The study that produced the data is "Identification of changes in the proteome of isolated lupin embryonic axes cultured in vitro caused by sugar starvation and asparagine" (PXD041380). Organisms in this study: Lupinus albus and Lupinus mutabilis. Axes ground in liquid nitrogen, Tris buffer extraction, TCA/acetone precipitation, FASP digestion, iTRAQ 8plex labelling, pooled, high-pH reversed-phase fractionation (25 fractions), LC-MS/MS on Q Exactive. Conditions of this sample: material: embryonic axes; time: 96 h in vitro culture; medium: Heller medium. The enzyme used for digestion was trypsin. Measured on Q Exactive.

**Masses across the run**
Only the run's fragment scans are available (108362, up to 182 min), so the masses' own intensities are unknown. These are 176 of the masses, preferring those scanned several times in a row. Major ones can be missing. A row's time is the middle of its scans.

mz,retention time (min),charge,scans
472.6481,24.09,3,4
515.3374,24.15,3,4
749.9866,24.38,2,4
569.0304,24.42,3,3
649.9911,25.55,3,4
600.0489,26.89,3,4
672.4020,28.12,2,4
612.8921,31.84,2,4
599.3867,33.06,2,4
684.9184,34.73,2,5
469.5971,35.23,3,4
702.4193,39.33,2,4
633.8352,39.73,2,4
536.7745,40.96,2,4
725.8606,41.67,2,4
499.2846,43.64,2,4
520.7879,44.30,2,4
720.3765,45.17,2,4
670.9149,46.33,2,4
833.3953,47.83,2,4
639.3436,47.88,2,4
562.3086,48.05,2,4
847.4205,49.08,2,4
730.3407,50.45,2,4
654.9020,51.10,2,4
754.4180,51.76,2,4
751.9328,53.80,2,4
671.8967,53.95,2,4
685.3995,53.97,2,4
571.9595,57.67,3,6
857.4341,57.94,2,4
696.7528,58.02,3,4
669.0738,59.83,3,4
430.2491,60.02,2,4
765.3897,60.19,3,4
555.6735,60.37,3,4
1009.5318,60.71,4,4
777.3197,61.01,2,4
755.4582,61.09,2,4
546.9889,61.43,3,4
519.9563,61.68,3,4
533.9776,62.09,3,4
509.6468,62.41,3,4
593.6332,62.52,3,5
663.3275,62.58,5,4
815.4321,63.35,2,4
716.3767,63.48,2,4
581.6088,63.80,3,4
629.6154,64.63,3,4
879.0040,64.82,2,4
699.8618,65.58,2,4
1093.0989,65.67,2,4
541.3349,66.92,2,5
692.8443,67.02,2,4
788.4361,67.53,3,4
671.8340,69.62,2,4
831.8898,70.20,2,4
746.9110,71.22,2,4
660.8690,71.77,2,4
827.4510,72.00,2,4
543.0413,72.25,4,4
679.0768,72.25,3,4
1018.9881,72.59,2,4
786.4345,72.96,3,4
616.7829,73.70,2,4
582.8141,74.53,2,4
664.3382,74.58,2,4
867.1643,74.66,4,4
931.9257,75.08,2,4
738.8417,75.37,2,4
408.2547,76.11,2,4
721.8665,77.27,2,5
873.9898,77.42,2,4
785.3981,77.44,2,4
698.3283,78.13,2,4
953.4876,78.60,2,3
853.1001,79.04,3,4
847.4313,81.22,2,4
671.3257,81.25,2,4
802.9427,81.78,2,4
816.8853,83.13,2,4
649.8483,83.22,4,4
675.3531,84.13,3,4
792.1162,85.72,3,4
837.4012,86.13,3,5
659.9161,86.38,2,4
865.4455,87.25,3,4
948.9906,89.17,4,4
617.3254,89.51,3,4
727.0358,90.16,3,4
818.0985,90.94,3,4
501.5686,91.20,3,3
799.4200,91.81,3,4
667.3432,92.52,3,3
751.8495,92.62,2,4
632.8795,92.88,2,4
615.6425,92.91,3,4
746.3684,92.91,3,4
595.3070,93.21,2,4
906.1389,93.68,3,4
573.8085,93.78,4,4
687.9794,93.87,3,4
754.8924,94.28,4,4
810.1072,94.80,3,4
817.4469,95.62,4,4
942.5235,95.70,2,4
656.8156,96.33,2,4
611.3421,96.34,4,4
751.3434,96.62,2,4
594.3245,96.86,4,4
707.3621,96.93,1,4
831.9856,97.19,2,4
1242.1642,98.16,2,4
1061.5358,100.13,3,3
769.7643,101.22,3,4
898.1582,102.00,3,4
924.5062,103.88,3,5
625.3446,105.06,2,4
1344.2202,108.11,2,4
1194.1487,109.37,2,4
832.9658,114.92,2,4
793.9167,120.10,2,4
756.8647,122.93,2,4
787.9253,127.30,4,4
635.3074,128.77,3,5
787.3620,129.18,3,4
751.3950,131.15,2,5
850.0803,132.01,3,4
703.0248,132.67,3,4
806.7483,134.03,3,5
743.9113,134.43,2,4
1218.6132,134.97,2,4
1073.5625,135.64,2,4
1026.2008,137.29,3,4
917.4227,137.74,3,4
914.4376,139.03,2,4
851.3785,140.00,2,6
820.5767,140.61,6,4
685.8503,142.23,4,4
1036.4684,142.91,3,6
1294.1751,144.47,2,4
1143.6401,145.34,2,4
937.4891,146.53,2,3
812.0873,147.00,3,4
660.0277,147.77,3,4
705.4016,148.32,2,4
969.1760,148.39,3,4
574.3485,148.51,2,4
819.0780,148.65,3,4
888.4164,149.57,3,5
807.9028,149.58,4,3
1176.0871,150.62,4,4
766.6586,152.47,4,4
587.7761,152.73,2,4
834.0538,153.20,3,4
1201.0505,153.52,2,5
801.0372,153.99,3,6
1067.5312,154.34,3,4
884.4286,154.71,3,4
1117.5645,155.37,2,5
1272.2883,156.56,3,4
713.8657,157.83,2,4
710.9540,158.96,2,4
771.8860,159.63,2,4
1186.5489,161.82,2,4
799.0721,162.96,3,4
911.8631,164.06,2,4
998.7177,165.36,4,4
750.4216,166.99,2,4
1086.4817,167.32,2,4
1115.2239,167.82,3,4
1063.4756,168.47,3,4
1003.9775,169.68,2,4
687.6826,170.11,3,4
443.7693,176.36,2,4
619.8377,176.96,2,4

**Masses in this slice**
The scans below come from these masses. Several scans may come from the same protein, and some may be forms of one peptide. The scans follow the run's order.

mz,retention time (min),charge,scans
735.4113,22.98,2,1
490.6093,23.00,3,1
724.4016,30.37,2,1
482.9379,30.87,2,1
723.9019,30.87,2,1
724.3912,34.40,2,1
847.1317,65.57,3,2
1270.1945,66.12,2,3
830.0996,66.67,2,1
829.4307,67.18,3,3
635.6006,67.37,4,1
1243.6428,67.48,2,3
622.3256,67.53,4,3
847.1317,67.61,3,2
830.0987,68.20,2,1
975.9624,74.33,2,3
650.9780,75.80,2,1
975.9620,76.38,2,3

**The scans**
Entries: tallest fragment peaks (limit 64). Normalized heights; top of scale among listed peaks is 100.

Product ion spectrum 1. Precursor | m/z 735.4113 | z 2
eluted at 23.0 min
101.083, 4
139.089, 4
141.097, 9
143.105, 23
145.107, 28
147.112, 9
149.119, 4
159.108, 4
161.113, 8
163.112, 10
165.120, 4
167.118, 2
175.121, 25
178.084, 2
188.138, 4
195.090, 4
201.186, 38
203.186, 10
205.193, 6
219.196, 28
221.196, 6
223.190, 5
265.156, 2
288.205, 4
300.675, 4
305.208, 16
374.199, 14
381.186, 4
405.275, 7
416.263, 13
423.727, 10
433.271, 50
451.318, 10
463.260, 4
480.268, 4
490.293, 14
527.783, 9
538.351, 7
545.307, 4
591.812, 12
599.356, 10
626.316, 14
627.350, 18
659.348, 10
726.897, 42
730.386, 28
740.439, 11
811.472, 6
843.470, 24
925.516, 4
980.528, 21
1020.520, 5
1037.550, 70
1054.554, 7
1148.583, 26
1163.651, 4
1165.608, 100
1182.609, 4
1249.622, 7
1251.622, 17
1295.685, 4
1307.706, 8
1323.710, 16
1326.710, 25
Fragment annotation: 175.121 -> y1 +R, 288.205 -> y2 +L, 416.263 -> y3 +Q, 545.307 -> y4 +E, 659.348 -> y5 +N, 730.386 -> y6 +A, 843.470 -> y7 +L, 980.528 -> y8 +H, 1037.550 -> y9 +G, 433.271 -> b1 +[+304.2054]-Q, 490.293 -> b2 +G, 627.350 -> b3 +H, 740.439 -> b4 +L, 811.472 -> b5 +A, 925.516 -> b6 +N, 463.260 -> b6^2, 1054.554 -> b7 +E, 527.783 -> b7^2, 1182.609 -> b8 +Q, 591.812 -> b8^2, 1020.520 -> y9-NH3, 405.275 -> a1, 599.356 -> a3, 726.897 -> prec-NH3^2
Plausible peptides:
  [+304.2054]-QGHLANEQLR: secure, 99%

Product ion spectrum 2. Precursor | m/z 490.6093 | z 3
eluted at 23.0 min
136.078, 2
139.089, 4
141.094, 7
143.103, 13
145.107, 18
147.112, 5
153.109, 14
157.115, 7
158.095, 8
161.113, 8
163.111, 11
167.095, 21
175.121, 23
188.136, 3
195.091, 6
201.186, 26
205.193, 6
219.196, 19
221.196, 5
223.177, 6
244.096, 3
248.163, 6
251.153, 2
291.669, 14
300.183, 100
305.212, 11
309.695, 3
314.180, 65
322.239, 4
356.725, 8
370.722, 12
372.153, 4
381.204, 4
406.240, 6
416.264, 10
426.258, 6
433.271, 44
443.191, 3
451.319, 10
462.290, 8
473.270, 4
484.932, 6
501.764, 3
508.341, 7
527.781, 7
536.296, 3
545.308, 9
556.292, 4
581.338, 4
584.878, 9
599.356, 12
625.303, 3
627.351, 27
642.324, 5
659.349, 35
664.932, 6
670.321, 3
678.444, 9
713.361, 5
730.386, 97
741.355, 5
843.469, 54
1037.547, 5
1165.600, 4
The same neutral mass as scan 1, in a different charge state and at about the same time. Recurring here: that scan's b7^2, y1, y3, y4, y5, y6, y7 and y9.
Fragment annotation: 175.121 -> y1 +R, 416.264 -> y3 +QL, 545.308 -> y4 +E, 659.349 -> y5 +N, 730.386 -> y6 +A, 843.469 -> y7 +L, 1037.547 -> y9 +GH, 433.271 -> b1 +[+304.2054]-Q, 627.351 -> b3 +GH, 314.180 -> b3^2, 370.722 -> b4^2 +L, 406.240 -> b5^2 +A, 527.781 -> b7^2 +NE, 158.095 -> y1-NH3, 642.324 -> y5-NH3, 713.361 -> y6-NH3, 473.270 -> b2-NH3, 1165.600 -> b8-NH3, 462.290 -> a2, 599.356 -> a3, 484.932 -> prec-NH3^3, 251.153 -> int. HL, 372.153 -> int. NEQ, 443.191 -> int. ANEQ, 305.212 -> whole tag
Plausible peptides:
  [+304.2054]-QGHLANEQLR: secure, 99%

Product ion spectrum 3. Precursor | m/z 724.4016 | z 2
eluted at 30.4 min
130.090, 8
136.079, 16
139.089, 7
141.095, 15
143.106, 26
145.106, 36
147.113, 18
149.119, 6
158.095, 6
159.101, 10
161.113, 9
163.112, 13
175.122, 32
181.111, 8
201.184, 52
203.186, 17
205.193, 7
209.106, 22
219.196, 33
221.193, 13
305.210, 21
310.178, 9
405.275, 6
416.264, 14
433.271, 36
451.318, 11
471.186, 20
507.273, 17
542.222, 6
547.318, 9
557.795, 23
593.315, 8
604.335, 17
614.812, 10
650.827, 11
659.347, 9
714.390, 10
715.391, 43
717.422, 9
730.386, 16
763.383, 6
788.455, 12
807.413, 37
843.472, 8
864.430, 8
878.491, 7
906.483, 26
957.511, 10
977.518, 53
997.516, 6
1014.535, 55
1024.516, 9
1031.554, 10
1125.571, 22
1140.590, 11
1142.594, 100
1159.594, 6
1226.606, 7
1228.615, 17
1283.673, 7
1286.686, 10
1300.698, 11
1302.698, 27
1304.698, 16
Fragment annotation: 175.122 -> y1 +R, 416.264 -> y3 +QL, 659.347 -> y5 +NE, 730.386 -> y6 +A, 843.472 -> y7 +L, 957.511 -> y8 +N, 1014.535 -> y9 +G, 433.271 -> b1 +[+304.2054]-Q, 604.335 -> b3 +GN, 717.422 -> b4 +L, 788.455 -> b5 +A, 1031.554 -> b7 +NE, 1159.594 -> b8 +Q, 158.095 -> y1-NH3, 997.516 -> y9-NH3, 1142.594 -> b8-NH3, 405.275 -> a1, 715.391 -> prec-NH3^2
Plausible peptides:
  [+304.2054]-QGNLANEQLR picked at isotope +1: secure, 99%

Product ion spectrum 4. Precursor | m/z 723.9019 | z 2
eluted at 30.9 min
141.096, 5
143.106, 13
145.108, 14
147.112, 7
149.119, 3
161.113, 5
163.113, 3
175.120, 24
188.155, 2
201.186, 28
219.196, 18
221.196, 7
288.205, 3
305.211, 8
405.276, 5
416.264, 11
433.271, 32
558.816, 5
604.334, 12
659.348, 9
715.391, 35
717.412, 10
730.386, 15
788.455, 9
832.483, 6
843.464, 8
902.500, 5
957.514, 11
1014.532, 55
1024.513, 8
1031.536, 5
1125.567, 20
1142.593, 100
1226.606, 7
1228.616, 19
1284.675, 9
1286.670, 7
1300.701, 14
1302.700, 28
Fragment annotation: 175.120 -> y1 +R, 288.205 -> y2 +L, 416.264 -> y3 +Q, 659.348 -> y5 +NE, 730.386 -> y6 +A, 843.464 -> y7 +L, 957.514 -> y8 +N, 1014.532 -> y9 +G, 433.271 -> b1 +[+304.2054]-Q, 604.334 -> b3 +GN, 717.412 -> b4 +L, 788.455 -> b5 +A, 902.500 -> b6 +N, 1031.536 -> b7 +E, 1142.593 -> b8-NH3, 405.276 -> a1, 715.391 -> prec-NH3^2, 305.211 -> whole tag
Plausible peptides:
  [+304.2054]-QGNLANEQLR: secure, 99%

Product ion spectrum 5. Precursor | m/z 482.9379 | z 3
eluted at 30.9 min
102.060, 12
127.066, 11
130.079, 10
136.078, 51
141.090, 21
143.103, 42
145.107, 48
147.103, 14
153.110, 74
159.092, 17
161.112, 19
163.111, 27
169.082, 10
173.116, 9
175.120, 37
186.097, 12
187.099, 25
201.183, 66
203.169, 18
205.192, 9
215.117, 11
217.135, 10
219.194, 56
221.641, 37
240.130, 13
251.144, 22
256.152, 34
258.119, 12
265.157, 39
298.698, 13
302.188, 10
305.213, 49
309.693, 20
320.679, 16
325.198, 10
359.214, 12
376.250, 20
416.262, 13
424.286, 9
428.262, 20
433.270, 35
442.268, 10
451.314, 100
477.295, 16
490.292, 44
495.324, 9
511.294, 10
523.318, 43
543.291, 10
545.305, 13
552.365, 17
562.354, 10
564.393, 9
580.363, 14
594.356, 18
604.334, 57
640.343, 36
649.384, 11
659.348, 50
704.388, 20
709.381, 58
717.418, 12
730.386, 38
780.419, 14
Same neutral mass as scan 4, in a different charge state and at about the same time. The peaks in common include scan 4's b1, b3, b4, y1, y3, y5 and y6.
Fragment annotation: 175.120 -> y1 +R, 416.262 -> y3 +QL, 545.305 -> y4 +E, 659.348 -> y5 +N, 730.386 -> y6 +A, 433.270 -> b1 +[+304.2054]-Q, 490.292 -> b2 +G, 604.334 -> b3 +N, 717.418 -> b4 +L, 305.213 -> whole tag
Plausible peptides:
  [+304.2054]-QGNLANEQLR: secure, 99%

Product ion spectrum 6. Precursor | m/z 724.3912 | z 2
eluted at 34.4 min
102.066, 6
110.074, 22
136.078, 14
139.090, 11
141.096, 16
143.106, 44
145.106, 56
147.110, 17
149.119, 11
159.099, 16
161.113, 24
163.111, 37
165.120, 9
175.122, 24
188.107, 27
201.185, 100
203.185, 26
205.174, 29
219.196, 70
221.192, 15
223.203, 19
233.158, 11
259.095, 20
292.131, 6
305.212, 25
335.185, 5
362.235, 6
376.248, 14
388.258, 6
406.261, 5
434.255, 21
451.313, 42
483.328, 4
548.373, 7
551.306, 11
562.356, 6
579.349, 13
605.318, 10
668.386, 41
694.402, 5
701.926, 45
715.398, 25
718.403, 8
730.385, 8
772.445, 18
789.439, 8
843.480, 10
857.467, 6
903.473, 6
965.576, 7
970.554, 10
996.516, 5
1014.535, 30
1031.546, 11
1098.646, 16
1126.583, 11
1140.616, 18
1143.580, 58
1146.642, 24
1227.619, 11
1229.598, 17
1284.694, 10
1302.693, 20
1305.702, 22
Compared with scan 5, the neutral mass is about 0.98 Da heavier. Shared peaks include that scan's y1 and y6. Shifted by that mass: scan 5's b1 to 434.255, b3 to 605.318, b4 to 718.403.
Fragment annotation: 175.122 -> y1 +R, 730.385 -> y6, 1014.535 -> y9 +GNL, 434.255 -> b1 +[+304.2054]-Q[+0.9840], 605.318 -> b3 +GN, 718.403 -> b4 +L, 789.439 -> b5 +A, 903.473 -> b6 +N, 996.516 -> y9-H2O, 406.261 -> a1, 305.212 -> whole tag
Plausible peptides:
  [+304.2054]-Q[+0.9840]GNLANEQLR: favoured, 65%

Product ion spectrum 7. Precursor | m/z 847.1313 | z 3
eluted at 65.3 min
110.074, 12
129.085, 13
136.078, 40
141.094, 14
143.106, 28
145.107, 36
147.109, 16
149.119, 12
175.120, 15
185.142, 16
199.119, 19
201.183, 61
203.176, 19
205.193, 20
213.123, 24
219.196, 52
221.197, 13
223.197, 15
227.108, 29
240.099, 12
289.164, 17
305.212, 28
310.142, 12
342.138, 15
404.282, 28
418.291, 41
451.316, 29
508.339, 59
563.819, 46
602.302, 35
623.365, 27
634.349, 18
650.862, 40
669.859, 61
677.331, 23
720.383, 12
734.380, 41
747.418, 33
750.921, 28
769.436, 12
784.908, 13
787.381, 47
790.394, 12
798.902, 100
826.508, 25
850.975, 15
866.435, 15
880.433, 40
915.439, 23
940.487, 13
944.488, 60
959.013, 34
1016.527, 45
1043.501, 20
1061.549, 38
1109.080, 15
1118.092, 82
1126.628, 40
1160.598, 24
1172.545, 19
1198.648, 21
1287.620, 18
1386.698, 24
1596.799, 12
Fragment annotation: 451.316 -> y1 +K[+304.2054], 508.339 -> y2 +G, 623.365 -> y3 +N[+0.9840], 940.487 -> y6 +TTD, 1061.549 -> y17^2, 418.291 -> b1 +[+304.2054]-I, 650.862 -> b9^2, 750.921 -> b11^2 +VT, 850.975 -> b13^2 +VT, 959.013 -> b15^2 +TD, 1016.527 -> b16^2 +N[+0.9840], 720.383 -> y4-H2O, 305.212 -> whole tag
Plausible peptides:
  [+304.2054]-ISEIRPGQDVTVTTDN[+0.9840]GK[+304.2054]: probable, 90%

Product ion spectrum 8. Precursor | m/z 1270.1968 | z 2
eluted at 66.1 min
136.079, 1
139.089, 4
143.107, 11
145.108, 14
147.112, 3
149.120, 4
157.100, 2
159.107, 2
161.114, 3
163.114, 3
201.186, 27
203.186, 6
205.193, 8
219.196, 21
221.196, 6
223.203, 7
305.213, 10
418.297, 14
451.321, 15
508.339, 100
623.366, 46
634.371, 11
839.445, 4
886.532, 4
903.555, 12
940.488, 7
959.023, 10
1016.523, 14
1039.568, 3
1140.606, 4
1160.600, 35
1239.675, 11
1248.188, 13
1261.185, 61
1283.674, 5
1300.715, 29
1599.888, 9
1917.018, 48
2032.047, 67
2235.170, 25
The same neutral mass as scan 7, in a different charge state. Recurring here: scan 7's b1, b15^2, b16^2, y1, y2, y3 and y6.
Fragment annotation: 451.321 -> y1 +K[+304.2054], 508.339 -> y2 +G, 623.366 -> y3 +N[+0.9840], 839.445 -> y5 +TD, 940.488 -> y6 +T, 1140.606 -> y8 +TV, 1239.675 -> y9 +V, 418.297 -> b1 +[+304.2054]-I, 634.371 -> b3 +SE, 903.555 -> b5 +IR, 1300.715 -> b9, 1599.888 -> b12 +VTV, 1917.018 -> b15 +TTD, 959.023 -> b15^2, 2032.047 -> b16 +N[+0.9840], 1016.523 -> b16^2, 886.532 -> b5-NH3, 1283.674 -> b9-NH3, 1261.185 -> prec-H2O^2, 305.213 -> whole tag
Plausible peptides:
  [+304.2054]-ISEIRPGQDVTVTTDN[+0.9840]GK[+304.2054]: secure, 99%

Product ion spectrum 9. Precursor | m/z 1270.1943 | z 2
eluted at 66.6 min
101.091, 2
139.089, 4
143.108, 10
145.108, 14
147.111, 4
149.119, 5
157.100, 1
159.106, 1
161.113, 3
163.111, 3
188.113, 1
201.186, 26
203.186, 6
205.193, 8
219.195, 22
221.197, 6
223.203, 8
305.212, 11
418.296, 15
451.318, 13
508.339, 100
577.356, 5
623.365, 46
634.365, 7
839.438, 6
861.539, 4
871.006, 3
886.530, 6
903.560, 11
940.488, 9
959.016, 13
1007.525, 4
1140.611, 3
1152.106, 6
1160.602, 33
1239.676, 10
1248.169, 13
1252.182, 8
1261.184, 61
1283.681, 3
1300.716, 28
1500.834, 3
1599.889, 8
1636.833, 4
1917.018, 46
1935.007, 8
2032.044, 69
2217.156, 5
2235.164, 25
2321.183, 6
The same neutral mass as scan 7, at another charge. The peaks in common include scan 7's b1, b15^2, y1, y2, y3 and y6.
Fragment annotation: 451.318 -> y1 +K[+304.2054], 508.339 -> y2 +G, 623.365 -> y3 +N[+0.9840], 839.438 -> y5 +TD, 940.488 -> y6 +T, 1140.611 -> y8 +TV, 1239.676 -> y9 +V, 1636.833 -> y13, 418.296 -> b1 +[+304.2054]-I, 634.365 -> b3 +SE, 903.560 -> b5 +IR, 1300.716 -> b9, 1500.834 -> b11 +VT, 1599.889 -> b12 +V, 1917.018 -> b15 +TTD, 959.016 -> b15^2, 2032.044 -> b16 +N[+0.9840], 886.530 -> b5-NH3, 1283.681 -> b9-NH3, 1007.525 -> b16-H2O^2, 1261.184 -> prec-H2O^2, 305.212 -> whole tag
Plausible peptides:
  [+304.2054]-ISEIRPGQDVTVTTDN[+0.9840]GK[+304.2054]: secure, 99%

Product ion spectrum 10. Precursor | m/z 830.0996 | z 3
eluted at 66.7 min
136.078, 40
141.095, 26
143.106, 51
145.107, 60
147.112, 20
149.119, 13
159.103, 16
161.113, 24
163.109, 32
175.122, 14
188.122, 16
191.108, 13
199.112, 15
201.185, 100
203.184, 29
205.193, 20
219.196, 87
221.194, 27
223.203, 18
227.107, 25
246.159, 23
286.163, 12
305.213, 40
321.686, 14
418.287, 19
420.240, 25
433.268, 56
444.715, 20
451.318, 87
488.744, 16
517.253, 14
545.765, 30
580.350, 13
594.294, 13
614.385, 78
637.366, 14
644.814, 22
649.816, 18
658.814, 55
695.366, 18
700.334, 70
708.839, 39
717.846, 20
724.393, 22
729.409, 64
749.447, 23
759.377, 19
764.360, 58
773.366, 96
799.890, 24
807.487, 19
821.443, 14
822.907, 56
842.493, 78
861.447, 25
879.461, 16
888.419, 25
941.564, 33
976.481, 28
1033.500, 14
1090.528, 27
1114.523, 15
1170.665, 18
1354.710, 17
Fragment annotation: 451.318 -> y1 +K[+304.2054], 614.385 -> y2 +Y, 729.409 -> y3 +D, 842.493 -> y4 +I, 941.564 -> y5 +V, 1170.665 -> y7 +TQ, 433.268 -> b1 +[+304.2054]-Q, 637.366 -> b3 +FG, 724.393 -> b4 +S, 861.447 -> b5 +H, 976.481 -> b6 +N[+0.9840], 488.744 -> b6^2, 1033.500 -> b7 +G, 517.253 -> b7^2, 1090.528 -> b8 +G, 545.765 -> b8^2, 594.294 -> b9^2 +P, 658.814 -> b10^2 +E, 773.366 -> b12^2 +TQ, 822.907 -> b13^2 +V, 649.816 -> b10-H2O^2, 700.334 -> b11-H2O^2, 764.360 -> b12-H2O^2, 136.078 -> imm. Y, 305.213 -> whole tag
Plausible peptides:
  [+304.2054]-QFGSHN[+0.9840]GGPETQVIDYK[+304.2054] picked at isotope +2: probable, 90%

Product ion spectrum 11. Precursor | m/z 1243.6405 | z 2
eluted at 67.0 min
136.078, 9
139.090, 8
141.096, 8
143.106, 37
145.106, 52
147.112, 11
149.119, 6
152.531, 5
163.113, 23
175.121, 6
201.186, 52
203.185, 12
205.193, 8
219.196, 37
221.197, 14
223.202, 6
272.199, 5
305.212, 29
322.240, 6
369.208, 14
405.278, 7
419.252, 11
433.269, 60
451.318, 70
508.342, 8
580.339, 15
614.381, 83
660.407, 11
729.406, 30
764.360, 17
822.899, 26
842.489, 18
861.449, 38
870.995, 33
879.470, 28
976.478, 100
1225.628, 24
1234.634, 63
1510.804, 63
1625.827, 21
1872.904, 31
Fragment annotation: 451.318 -> y1 +K[+304.2054], 614.381 -> y2 +Y, 729.406 -> y3 +D, 842.489 -> y4 +I, 1510.804 -> y11, 1625.827 -> y12 +N[+0.9840], 433.269 -> b1 +[+304.2054]-Q, 580.339 -> b2 +F, 861.449 -> b5 +GSH, 976.478 -> b6 +N[+0.9840], 822.899 -> b13^2, 1872.904 -> b15 +ID, 764.360 -> b12-H2O^2, 405.278 -> a1, 1234.634 -> prec-H2O^2, 136.078 -> imm. Y, 305.212 -> whole tag
Plausible peptides:
  [+304.2054]-QFGSHN[+0.9840]GGPETQVIDYK[+304.2054]: secure, 99%

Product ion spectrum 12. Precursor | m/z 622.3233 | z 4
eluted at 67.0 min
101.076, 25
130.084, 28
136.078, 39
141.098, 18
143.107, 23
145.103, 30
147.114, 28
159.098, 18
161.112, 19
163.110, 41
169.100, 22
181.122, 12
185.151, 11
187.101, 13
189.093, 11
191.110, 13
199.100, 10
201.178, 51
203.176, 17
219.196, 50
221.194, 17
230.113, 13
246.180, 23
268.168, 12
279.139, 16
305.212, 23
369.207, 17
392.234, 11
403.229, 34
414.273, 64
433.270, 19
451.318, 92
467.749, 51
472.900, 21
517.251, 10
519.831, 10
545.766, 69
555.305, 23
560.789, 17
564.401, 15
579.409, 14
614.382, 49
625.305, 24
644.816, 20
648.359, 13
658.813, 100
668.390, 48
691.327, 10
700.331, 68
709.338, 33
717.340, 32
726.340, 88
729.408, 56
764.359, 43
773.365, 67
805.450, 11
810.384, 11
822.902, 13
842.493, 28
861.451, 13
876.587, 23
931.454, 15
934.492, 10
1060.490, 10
The same neutral mass as scan 11, in a different charge state and at about the same time. The peaks in common include scan 11's b1, b5, b13^2, y1, y2, y3 and y4.
Fragment annotation: 451.318 -> y1 +K[+304.2054], 614.382 -> y2 +Y, 729.408 -> y3 +D, 842.493 -> y4 +I, 433.270 -> b1 +[+304.2054]-Q, 861.451 -> b5, 517.251 -> b7^2 +N[+0.9840]G, 545.766 -> b8^2 +G, 658.813 -> b10^2 +PE, 709.338 -> b11^2 +T, 773.365 -> b12^2 +Q, 822.902 -> b13^2 +V, 700.331 -> b11-H2O^2, 764.359 -> b12-H2O^2, 136.078 -> imm. Y, 305.212 -> whole tag
Plausible peptides:
  [+304.2054]-QFGSHN[+0.9840]GGPETQVIDYK[+304.2054]: probable, 95%

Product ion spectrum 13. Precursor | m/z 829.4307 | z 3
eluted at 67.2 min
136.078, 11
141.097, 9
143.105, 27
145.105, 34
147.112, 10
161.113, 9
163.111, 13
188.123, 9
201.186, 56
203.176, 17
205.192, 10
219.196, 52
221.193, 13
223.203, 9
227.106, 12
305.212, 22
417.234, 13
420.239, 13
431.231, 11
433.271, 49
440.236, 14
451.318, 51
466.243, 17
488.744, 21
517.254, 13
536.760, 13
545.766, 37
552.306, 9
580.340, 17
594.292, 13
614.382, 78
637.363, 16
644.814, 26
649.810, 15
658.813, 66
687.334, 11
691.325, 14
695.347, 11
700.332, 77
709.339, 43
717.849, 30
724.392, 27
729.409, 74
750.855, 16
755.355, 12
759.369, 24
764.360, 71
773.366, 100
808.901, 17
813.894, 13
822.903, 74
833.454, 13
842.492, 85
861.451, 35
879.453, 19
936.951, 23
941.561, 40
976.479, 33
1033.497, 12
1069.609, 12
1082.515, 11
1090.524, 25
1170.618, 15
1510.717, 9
The same neutral mass as scan 11, in a different charge state and at about the same time. Recurring here: that scan's b2, b5, b6, b13^2, y1, y2, y3 and y4.
Fragment annotation: 451.318 -> y1 +K[+304.2054], 614.382 -> y2 +Y, 729.409 -> y3 +D, 842.492 -> y4 +I, 941.561 -> y5 +V, 433.271 -> b1 +[+304.2054]-Q, 580.340 -> b2 +F, 637.363 -> b3 +G, 724.392 -> b4 +S, 861.451 -> b5 +H, 431.231 -> b5^2, 976.479 -> b6 +N[+0.9840], 488.744 -> b6^2, 1033.497 -> b7 +G, 517.254 -> b7^2, 1090.524 -> b8 +G, 545.766 -> b8^2, 594.292 -> b9^2 +P, 658.813 -> b10^2 +E, 709.339 -> b11^2 +T, 773.366 -> b12^2 +Q, 822.903 -> b13^2 +V, 936.951 -> b15^2 +ID, 536.760 -> b8-H2O^2, 649.810 -> b10-H2O^2, 700.332 -> b11-H2O^2, 764.360 -> b12-H2O^2, 813.894 -> b13-H2O^2, 833.454 -> a5, 136.078 -> imm. Y, 305.212 -> whole tag
Plausible peptides:
  [+304.2054]-QFGSHN[+0.9840]GGPETQVIDYK[+304.2054]: secure, 99%

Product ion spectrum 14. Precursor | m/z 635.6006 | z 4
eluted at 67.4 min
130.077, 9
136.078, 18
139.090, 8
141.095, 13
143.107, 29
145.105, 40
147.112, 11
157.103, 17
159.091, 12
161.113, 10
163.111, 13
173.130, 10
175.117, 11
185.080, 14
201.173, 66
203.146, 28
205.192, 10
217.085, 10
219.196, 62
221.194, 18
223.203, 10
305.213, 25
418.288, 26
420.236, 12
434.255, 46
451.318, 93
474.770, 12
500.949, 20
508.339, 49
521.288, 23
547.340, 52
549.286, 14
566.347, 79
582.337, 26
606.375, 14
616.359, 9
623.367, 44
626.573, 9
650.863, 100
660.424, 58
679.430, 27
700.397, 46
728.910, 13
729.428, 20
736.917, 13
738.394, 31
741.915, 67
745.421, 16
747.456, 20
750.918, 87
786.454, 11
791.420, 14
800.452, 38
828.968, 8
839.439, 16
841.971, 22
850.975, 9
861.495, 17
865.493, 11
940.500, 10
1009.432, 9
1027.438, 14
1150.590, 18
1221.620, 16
The same neutral mass as scan 9, at another charge. The peaks in common include that scan's y1, y2, y3, y5 and y6.
Fragment annotation: 451.318 -> y1 +K[+304.2054], 508.339 -> y2 +G, 623.367 -> y3 +N[+0.9840], 738.394 -> y4 +D, 839.439 -> y5 +T, 940.500 -> y6 +T, 747.456 -> b4, 650.863 -> b9^2, 700.397 -> b10^2 +V, 750.918 -> b11^2 +T, 800.452 -> b12^2 +V, 850.975 -> b13^2 +T, 616.359 -> b3-H2O, 741.915 -> b11-H2O^2, 841.971 -> b13-H2O^2, 606.375 -> a3, 305.213 -> whole tag
Plausible peptides:
  [+304.2054]-ISEIRPGQDVTVTTDN[+0.9840]GK[+304.2054]: secure, 98%

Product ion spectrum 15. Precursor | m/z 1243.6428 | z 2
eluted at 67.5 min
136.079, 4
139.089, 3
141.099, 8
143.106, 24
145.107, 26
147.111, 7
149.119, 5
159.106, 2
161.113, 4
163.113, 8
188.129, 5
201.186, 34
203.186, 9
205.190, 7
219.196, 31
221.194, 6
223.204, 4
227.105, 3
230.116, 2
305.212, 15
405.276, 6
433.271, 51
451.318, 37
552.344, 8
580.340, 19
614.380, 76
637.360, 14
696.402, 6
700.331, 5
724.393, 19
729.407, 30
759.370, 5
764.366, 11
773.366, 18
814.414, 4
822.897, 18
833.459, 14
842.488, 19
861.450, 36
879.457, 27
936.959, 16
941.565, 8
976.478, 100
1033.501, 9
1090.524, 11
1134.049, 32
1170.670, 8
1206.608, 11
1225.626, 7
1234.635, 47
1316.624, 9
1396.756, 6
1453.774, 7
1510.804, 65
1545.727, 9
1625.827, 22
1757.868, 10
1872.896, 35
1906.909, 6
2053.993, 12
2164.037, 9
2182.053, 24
The same neutral mass as scan 13, in a different charge state and at about the same time. Recurring here: that scan's b12^2, b13^2, b15^2, y1, y2, y3, y4 and y5.
Fragment annotation: 451.318 -> y1 +K[+304.2054], 614.380 -> y2 +Y, 729.407 -> y3 +D, 842.488 -> y4 +I, 941.565 -> y5 +V, 1170.670 -> y7 +TQ, 1396.756 -> y9 +PE, 1453.774 -> y10 +G, 1510.804 -> y11 +G, 1625.827 -> y12 +N[+0.9840], 2053.993 -> y16, 433.271 -> b1 +[+304.2054]-Q, 580.340 -> b2 +F, 637.360 -> b3 +G, 724.393 -> b4 +S, 861.450 -> b5 +H, 976.478 -> b6 +N[+0.9840], 1033.501 -> b7 +G, 1090.524 -> b8 +G, 1316.624 -> b10 +PE, 1545.727 -> b12 +TQ, 773.366 -> b12^2, 822.897 -> b13^2 +V, 1757.868 -> b14 +I, 1872.896 -> b15 +D, 936.959 -> b15^2, 700.331 -> b11-H2O^2, 764.366 -> b12-H2O^2, 405.276 -> a1, 552.344 -> a2, 696.402 -> a4, 833.459 -> a5, 1234.635 -> prec-H2O^2, 305.212 -> whole tag
Plausible peptides:
  [+304.2054]-QFGSHN[+0.9840]GGPETQVIDYK[+304.2054]: secure, 99%

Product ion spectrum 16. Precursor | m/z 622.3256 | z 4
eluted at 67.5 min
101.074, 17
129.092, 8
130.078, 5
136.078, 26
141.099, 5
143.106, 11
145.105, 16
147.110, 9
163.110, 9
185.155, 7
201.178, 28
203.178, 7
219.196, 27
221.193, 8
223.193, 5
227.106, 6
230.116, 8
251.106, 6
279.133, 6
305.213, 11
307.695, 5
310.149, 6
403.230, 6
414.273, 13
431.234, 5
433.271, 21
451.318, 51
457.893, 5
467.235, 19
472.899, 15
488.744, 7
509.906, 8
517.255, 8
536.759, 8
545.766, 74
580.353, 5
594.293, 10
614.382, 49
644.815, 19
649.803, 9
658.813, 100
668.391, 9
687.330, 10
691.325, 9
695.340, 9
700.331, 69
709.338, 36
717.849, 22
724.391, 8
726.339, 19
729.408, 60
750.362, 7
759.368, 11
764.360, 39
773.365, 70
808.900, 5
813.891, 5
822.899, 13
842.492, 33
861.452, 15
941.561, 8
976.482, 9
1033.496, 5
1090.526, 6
Same neutral mass as scan 15, at another charge and at about the same time. Recurring here: that scan's b8, b12^2, b13^2, y1, y2, y3, y4 and y5.
Fragment annotation: 451.318 -> y1 +K[+304.2054], 614.382 -> y2 +Y, 307.695 -> y2^2, 729.408 -> y3 +D, 842.492 -> y4 +I, 941.561 -> y5 +V, 433.271 -> b1 +[+304.2054]-Q, 724.391 -> b4 +FGS, 861.452 -> b5 +H, 431.234 -> b5^2, 976.482 -> b6 +N[+0.9840], 488.744 -> b6^2, 1033.496 -> b7 +G, 517.255 -> b7^2, 1090.526 -> b8 +G, 545.766 -> b8^2, 594.293 -> b9^2 +P, 658.813 -> b10^2 +E, 709.338 -> b11^2 +T, 773.365 -> b12^2 +Q, 822.899 -> b13^2 +V, 536.759 -> b8-H2O^2, 649.803 -> b10-H2O^2, 700.331 -> b11-H2O^2, 764.360 -> b12-H2O^2, 813.891 -> b13-H2O^2, 230.116 -> int. TQ, 136.078 -> imm. Y, 305.213 -> whole tag
Plausible peptides:
  [+304.2054]-QFGSHN[+0.9840]GGPETQVIDYK[+304.2054]: secure, 99%

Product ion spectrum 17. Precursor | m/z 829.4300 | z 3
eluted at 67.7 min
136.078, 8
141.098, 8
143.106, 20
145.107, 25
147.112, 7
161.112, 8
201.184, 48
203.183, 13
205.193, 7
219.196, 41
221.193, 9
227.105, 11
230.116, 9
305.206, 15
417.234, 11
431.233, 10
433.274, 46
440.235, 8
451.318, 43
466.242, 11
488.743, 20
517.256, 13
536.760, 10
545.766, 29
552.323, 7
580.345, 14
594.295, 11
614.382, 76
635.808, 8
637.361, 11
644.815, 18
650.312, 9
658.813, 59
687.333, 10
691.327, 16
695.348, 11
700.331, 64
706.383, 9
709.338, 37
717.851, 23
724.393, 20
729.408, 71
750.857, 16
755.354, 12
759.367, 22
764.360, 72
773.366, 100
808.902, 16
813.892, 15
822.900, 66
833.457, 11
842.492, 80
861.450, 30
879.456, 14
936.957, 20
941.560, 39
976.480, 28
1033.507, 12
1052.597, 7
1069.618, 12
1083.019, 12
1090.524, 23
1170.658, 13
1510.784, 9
Same neutral mass as scan 11, in a different charge state. The peaks in common include scan 11's b2, b5, b6, b13^2, y1, y2, y3 and y4.
Fragment annotation: 451.318 -> y1 +K[+304.2054], 614.382 -> y2 +Y, 729.408 -> y3 +D, 842.492 -> y4 +I, 941.560 -> y5 +V, 1069.618 -> y6 +Q, 1170.658 -> y7 +T, 433.274 -> b1 +[+304.2054]-Q, 580.345 -> b2 +F, 637.361 -> b3 +G, 724.393 -> b4 +S, 861.450 -> b5 +H, 431.233 -> b5^2, 976.480 -> b6 +N[+0.9840], 488.743 -> b6^2, 1033.507 -> b7 +G, 517.256 -> b7^2, 1090.524 -> b8 +G, 545.766 -> b8^2, 594.295 -> b9^2 +P, 658.813 -> b10^2 +E, 709.338 -> b11^2 +T, 773.366 -> b12^2 +Q, 822.900 -> b13^2 +V, 936.957 -> b15^2 +ID, 1052.597 -> y6-NH3, 706.383 -> b4-H2O, 536.760 -> b8-H2O^2, 700.331 -> b11-H2O^2, 764.360 -> b12-H2O^2, 813.892 -> b13-H2O^2, 833.457 -> a5, 230.116 -> int. TQ, 136.078 -> imm. Y
Plausible peptides:
  [+304.2054]-QFGSHN[+0.9840]GGPETQVIDYK[+304.2054]: secure, 99%

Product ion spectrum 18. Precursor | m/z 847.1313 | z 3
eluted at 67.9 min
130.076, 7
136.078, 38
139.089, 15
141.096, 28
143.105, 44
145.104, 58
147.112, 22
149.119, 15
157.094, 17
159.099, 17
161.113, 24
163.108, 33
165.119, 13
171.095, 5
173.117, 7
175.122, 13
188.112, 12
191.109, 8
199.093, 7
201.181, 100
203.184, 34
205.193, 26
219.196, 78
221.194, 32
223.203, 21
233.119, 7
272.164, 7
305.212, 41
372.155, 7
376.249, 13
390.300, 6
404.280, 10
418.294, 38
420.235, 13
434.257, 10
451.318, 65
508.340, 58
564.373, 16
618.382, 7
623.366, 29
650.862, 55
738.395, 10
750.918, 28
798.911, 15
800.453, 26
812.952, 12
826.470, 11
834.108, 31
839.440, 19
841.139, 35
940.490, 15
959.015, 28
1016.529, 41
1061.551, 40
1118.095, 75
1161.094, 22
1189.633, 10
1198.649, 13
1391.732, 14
Same precursor as scan 7, but 3 min later. Shared peaks include that scan's b11^2, b15^2, b16^2, y1, y2, y3, y6 and y17^2.
Fragment annotation: 451.318 -> y1 +K[+304.2054], 508.340 -> y2 +G, 623.366 -> y3 +N[+0.9840], 738.395 -> y4 +D, 839.440 -> y5 +T, 940.490 -> y6 +T, 1061.551 -> y17^2, 418.294 -> b1 +[+304.2054]-I, 650.862 -> b9^2, 750.918 -> b11^2 +VT, 800.453 -> b12^2 +V, 959.015 -> b15^2 +TTD, 1016.529 -> b16^2 +N[+0.9840], 390.300 -> a1, 305.212 -> whole tag
Plausible peptides:
  [+304.2054]-ISEIRPGQDVTVTTDN[+0.9840]GK[+304.2054]: secure, 99%

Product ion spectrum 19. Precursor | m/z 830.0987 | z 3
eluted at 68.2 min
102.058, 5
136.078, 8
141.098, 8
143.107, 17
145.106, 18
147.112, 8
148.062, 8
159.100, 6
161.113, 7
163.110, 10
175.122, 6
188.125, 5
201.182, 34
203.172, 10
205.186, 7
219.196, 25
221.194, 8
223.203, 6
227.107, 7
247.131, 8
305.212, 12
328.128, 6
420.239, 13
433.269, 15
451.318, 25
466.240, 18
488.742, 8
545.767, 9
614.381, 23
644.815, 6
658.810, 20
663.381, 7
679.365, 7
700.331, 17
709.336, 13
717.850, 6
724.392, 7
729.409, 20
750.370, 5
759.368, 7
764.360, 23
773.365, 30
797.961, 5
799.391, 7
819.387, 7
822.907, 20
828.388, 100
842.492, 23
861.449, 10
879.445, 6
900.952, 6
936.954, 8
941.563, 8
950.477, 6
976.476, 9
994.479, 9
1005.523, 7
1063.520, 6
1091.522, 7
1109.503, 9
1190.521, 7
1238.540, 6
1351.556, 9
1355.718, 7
Fragment annotation: 451.318 -> y1 +K[+304.2054], 614.381 -> y2 +Y, 729.409 -> y3 +D, 842.492 -> y4 +I, 941.563 -> y5 +V, 433.269 -> b1 +[+304.2054]-Q, 724.392 -> b4 +FGS, 861.449 -> b5 +H, 976.476 -> b6 +N[+0.9840], 488.742 -> b6^2, 545.767 -> b8^2 +GG, 658.810 -> b10^2 +PE, 709.336 -> b11^2 +T, 773.365 -> b12^2 +Q, 822.907 -> b13^2 +V, 879.445 -> b14^2 +I, 936.954 -> b15^2 +D, 700.331 -> b11-H2O^2, 764.360 -> b12-H2O^2, 136.078 -> imm. Y, 305.212 -> whole tag
Plausible peptides:
  [+304.2054]-QFGSHN[+0.9840]GGPETQVIDYK[+304.2054] picked at isotope +2: probable, 90%

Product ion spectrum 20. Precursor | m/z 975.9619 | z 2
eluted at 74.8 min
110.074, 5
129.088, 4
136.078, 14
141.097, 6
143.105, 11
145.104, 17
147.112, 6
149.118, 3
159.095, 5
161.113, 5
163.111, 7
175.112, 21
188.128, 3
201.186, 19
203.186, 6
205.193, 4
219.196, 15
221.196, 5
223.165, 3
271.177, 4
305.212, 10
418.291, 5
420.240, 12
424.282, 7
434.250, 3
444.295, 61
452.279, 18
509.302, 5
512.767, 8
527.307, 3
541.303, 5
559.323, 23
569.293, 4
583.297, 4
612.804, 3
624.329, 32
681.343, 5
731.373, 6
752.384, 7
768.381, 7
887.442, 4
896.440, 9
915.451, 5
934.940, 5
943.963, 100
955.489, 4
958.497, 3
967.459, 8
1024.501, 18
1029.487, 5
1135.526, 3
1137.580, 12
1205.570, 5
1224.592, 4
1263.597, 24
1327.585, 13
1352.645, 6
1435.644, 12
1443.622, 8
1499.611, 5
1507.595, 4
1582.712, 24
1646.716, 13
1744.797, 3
Fragment annotation: 444.295 -> y4, 559.323 -> y5 +N[+0.9840], 1327.585 -> y12, 452.279 -> b1 +[+304.2054]-F, 509.302 -> b2 +G, 624.329 -> b3 +N[+0.9840], 681.343 -> b4 +G, 752.384 -> b5 +A, 915.451 -> b6 +Y, 1029.487 -> b7 +N, 271.177 -> y2-NH3, 1263.597 -> y12-CH4SO, 1435.644 -> y14-CH4SO, 1443.622 -> b11-CH4SO, 1646.716 -> b13-NH3, 424.282 -> a1, 943.963 -> prec-CH4SO^2, 967.459 -> prec-NH3^2, 136.078 -> imm. Y, 305.212 -> whole tag
Plausible peptides:
  [+304.2054]-FGN[+0.9840]GAYNTM[+15.9949]DN[+0.9840]GVLR: secure, 99%

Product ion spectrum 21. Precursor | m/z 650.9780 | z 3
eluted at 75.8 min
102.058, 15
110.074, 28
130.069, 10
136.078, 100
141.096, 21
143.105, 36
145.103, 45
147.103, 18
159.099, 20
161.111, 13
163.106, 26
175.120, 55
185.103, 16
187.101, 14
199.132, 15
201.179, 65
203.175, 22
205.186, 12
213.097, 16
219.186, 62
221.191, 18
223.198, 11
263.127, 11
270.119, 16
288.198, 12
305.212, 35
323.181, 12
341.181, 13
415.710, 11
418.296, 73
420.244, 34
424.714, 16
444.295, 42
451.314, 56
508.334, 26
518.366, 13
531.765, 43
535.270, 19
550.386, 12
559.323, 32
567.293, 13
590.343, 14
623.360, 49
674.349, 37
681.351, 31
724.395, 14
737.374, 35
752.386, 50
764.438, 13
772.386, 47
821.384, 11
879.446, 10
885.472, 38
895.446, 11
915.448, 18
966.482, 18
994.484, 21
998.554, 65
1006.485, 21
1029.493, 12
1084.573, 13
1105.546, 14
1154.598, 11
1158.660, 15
Same neutral mass as scan 20, at another charge. The peaks in common include that scan's b4, b5, b6, b7, y4 and y5.
Fragment annotation: 175.120 -> y1 +R, 288.198 -> y2 +L, 444.295 -> y4 +GV, 559.323 -> y5 +N[+0.9840], 674.349 -> y6 +D, 821.384 -> y7 +M[+15.9949], 681.351 -> b4, 752.386 -> b5 +A, 915.448 -> b6 +Y, 1029.493 -> b7 +N, 724.395 -> a5, 136.078 -> imm. Y, 305.212 -> whole tag
Plausible peptides:
  [+304.2054]-FGN[+0.9840]GAYNTM[+15.9949]DN[+0.9840]GVLR: probable, 95%

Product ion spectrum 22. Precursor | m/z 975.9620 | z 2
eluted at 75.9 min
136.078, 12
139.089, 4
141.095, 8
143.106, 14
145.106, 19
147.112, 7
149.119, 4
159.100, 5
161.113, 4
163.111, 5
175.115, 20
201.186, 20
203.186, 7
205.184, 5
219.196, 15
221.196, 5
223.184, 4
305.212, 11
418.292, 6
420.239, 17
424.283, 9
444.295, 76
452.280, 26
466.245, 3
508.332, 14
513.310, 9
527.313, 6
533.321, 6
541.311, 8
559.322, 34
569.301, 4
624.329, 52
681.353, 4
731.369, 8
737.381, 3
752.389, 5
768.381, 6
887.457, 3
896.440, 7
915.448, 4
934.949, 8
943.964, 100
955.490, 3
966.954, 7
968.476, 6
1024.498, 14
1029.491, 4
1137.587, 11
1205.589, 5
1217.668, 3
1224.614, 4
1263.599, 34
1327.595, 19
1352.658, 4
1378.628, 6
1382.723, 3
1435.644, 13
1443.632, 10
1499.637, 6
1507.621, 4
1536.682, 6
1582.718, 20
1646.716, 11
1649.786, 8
Same precursor as scan 20. Recurring here: scan 20's b3, b4, b5, b6, b7, y4, y5 and y12.
Fragment annotation: 444.295 -> y4, 559.322 -> y5 +N[+0.9840], 1327.595 -> y12, 1499.637 -> y14 +GN[+0.9840], 452.280 -> b1 +[+304.2054]-F, 624.329 -> b3 +GN[+0.9840], 681.353 -> b4 +G, 752.389 -> b5 +A, 915.448 -> b6 +Y, 1029.491 -> b7 +N, 1507.621 -> b11, 1263.599 -> y12-CH4SO, 1378.628 -> y13-CH4SO, 1435.644 -> y14-CH4SO, 1443.632 -> b11-CH4SO, 1646.716 -> b13-NH3, 424.283 -> a1, 887.457 -> a6, 943.964 -> prec-CH4SO^2, 966.954 -> prec-H2O^2, 136.078 -> imm. Y, 305.212 -> whole tag
Plausible peptides:
  [+304.2054]-FGN[+0.9840]GAYNTM[+15.9949]DN[+0.9840]GVLR: secure, 99%

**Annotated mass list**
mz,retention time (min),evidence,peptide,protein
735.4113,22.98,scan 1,[+304.2054]-QGHLANEQLR,Acyl-coenzyme A oxidase (A0A6A4QJY4)
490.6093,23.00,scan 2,[+304.2054]-QGHLANEQLR,Acyl-coenzyme A oxidase (A0A6A4QJY4)
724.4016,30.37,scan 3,[+304.2054]-QGNLANEQLR picked at isotope +1,a variant or close relative of Acyl-coenzyme A oxidase (A0A6A4QJY4)
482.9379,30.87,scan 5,[+304.2054]-QGNLANEQLR,a variant or close relative of Acyl-coenzyme A oxidase (A0A6A4QJY4)
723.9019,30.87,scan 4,[+304.2054]-QGNLANEQLR,a variant or close relative of Acyl-coenzyme A oxidase (A0A6A4QJY4)
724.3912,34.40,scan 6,[+304.2054]-Q[+0.9840]GNLANEQLR (uncertain),"a variant or close relative of Acyl-coenzyme A oxidase (A0A6A4QJY4), if the peptide is right"
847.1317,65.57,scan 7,[+304.2054]-ISEIRPGQDVTVTTDN[+0.9840]GK[+304.2054],Aconitate hydratase (A0A6A4QR53)
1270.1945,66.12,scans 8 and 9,[+304.2054]-ISEIRPGQDVTVTTDN[+0.9840]GK[+304.2054],Aconitate hydratase (A0A6A4QR53)
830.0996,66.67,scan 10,[+304.2054]-QFGSHN[+0.9840]GGPETQVIDYK[+304.2054] picked at isotope +2,Acyl-coenzyme A oxidase (A0A6A4QJY4)
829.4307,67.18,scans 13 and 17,[+304.2054]-QFGSHN[+0.9840]GGPETQVIDYK[+304.2054],Acyl-coenzyme A oxidase (A0A6A4QJY4)
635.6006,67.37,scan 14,[+304.2054]-ISEIRPGQDVTVTTDN[+0.9840]GK[+304.2054],Aconitate hydratase (A0A6A4QR53)
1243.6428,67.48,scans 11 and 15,[+304.2054]-QFGSHN[+0.9840]GGPETQVIDYK[+304.2054],Acyl-coenzyme A oxidase (A0A6A4QJY4)
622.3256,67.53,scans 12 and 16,[+304.2054]-QFGSHN[+0.9840]GGPETQVIDYK[+304.2054],Acyl-coenzyme A oxidase (A0A6A4QJY4)
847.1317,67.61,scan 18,[+304.2054]-ISEIRPGQDVTVTTDN[+0.9840]GK[+304.2054],Aconitate hydratase (A0A6A4QR53)
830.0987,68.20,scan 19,[+304.2054]-QFGSHN[+0.9840]GGPETQVIDYK[+304.2054] picked at isotope +2,Acyl-coenzyme A oxidase (A0A6A4QJY4)
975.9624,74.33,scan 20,[+304.2054]-FGN[+0.9840]GAYNTM[+15.9949]DN[+0.9840]GVLR,Acyl-coenzyme A oxidase (A0A6A4QJY4)
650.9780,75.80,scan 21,[+304.2054]-FGN[+0.9840]GAYNTM[+15.9949]DN[+0.9840]GVLR,Acyl-coenzyme A oxidase (A0A6A4QJY4)
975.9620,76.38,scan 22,[+304.2054]-FGN[+0.9840]GAYNTM[+15.9949]DN[+0.9840]GVLR,Acyl-coenzyme A oxidase (A0A6A4QJY4)

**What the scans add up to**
- Scans 1, 2, 3, 4, 5, 10, 11, 12, 13, 15, 16, 17, 19, 20, 21 and 22: 4 peptides of Acyl-coenzyme A oxidase (Lalb_Chr05g0221141, A0A6A4QJY4, Lupinus albus) or of its close relatives. Scan 6 may belong here too.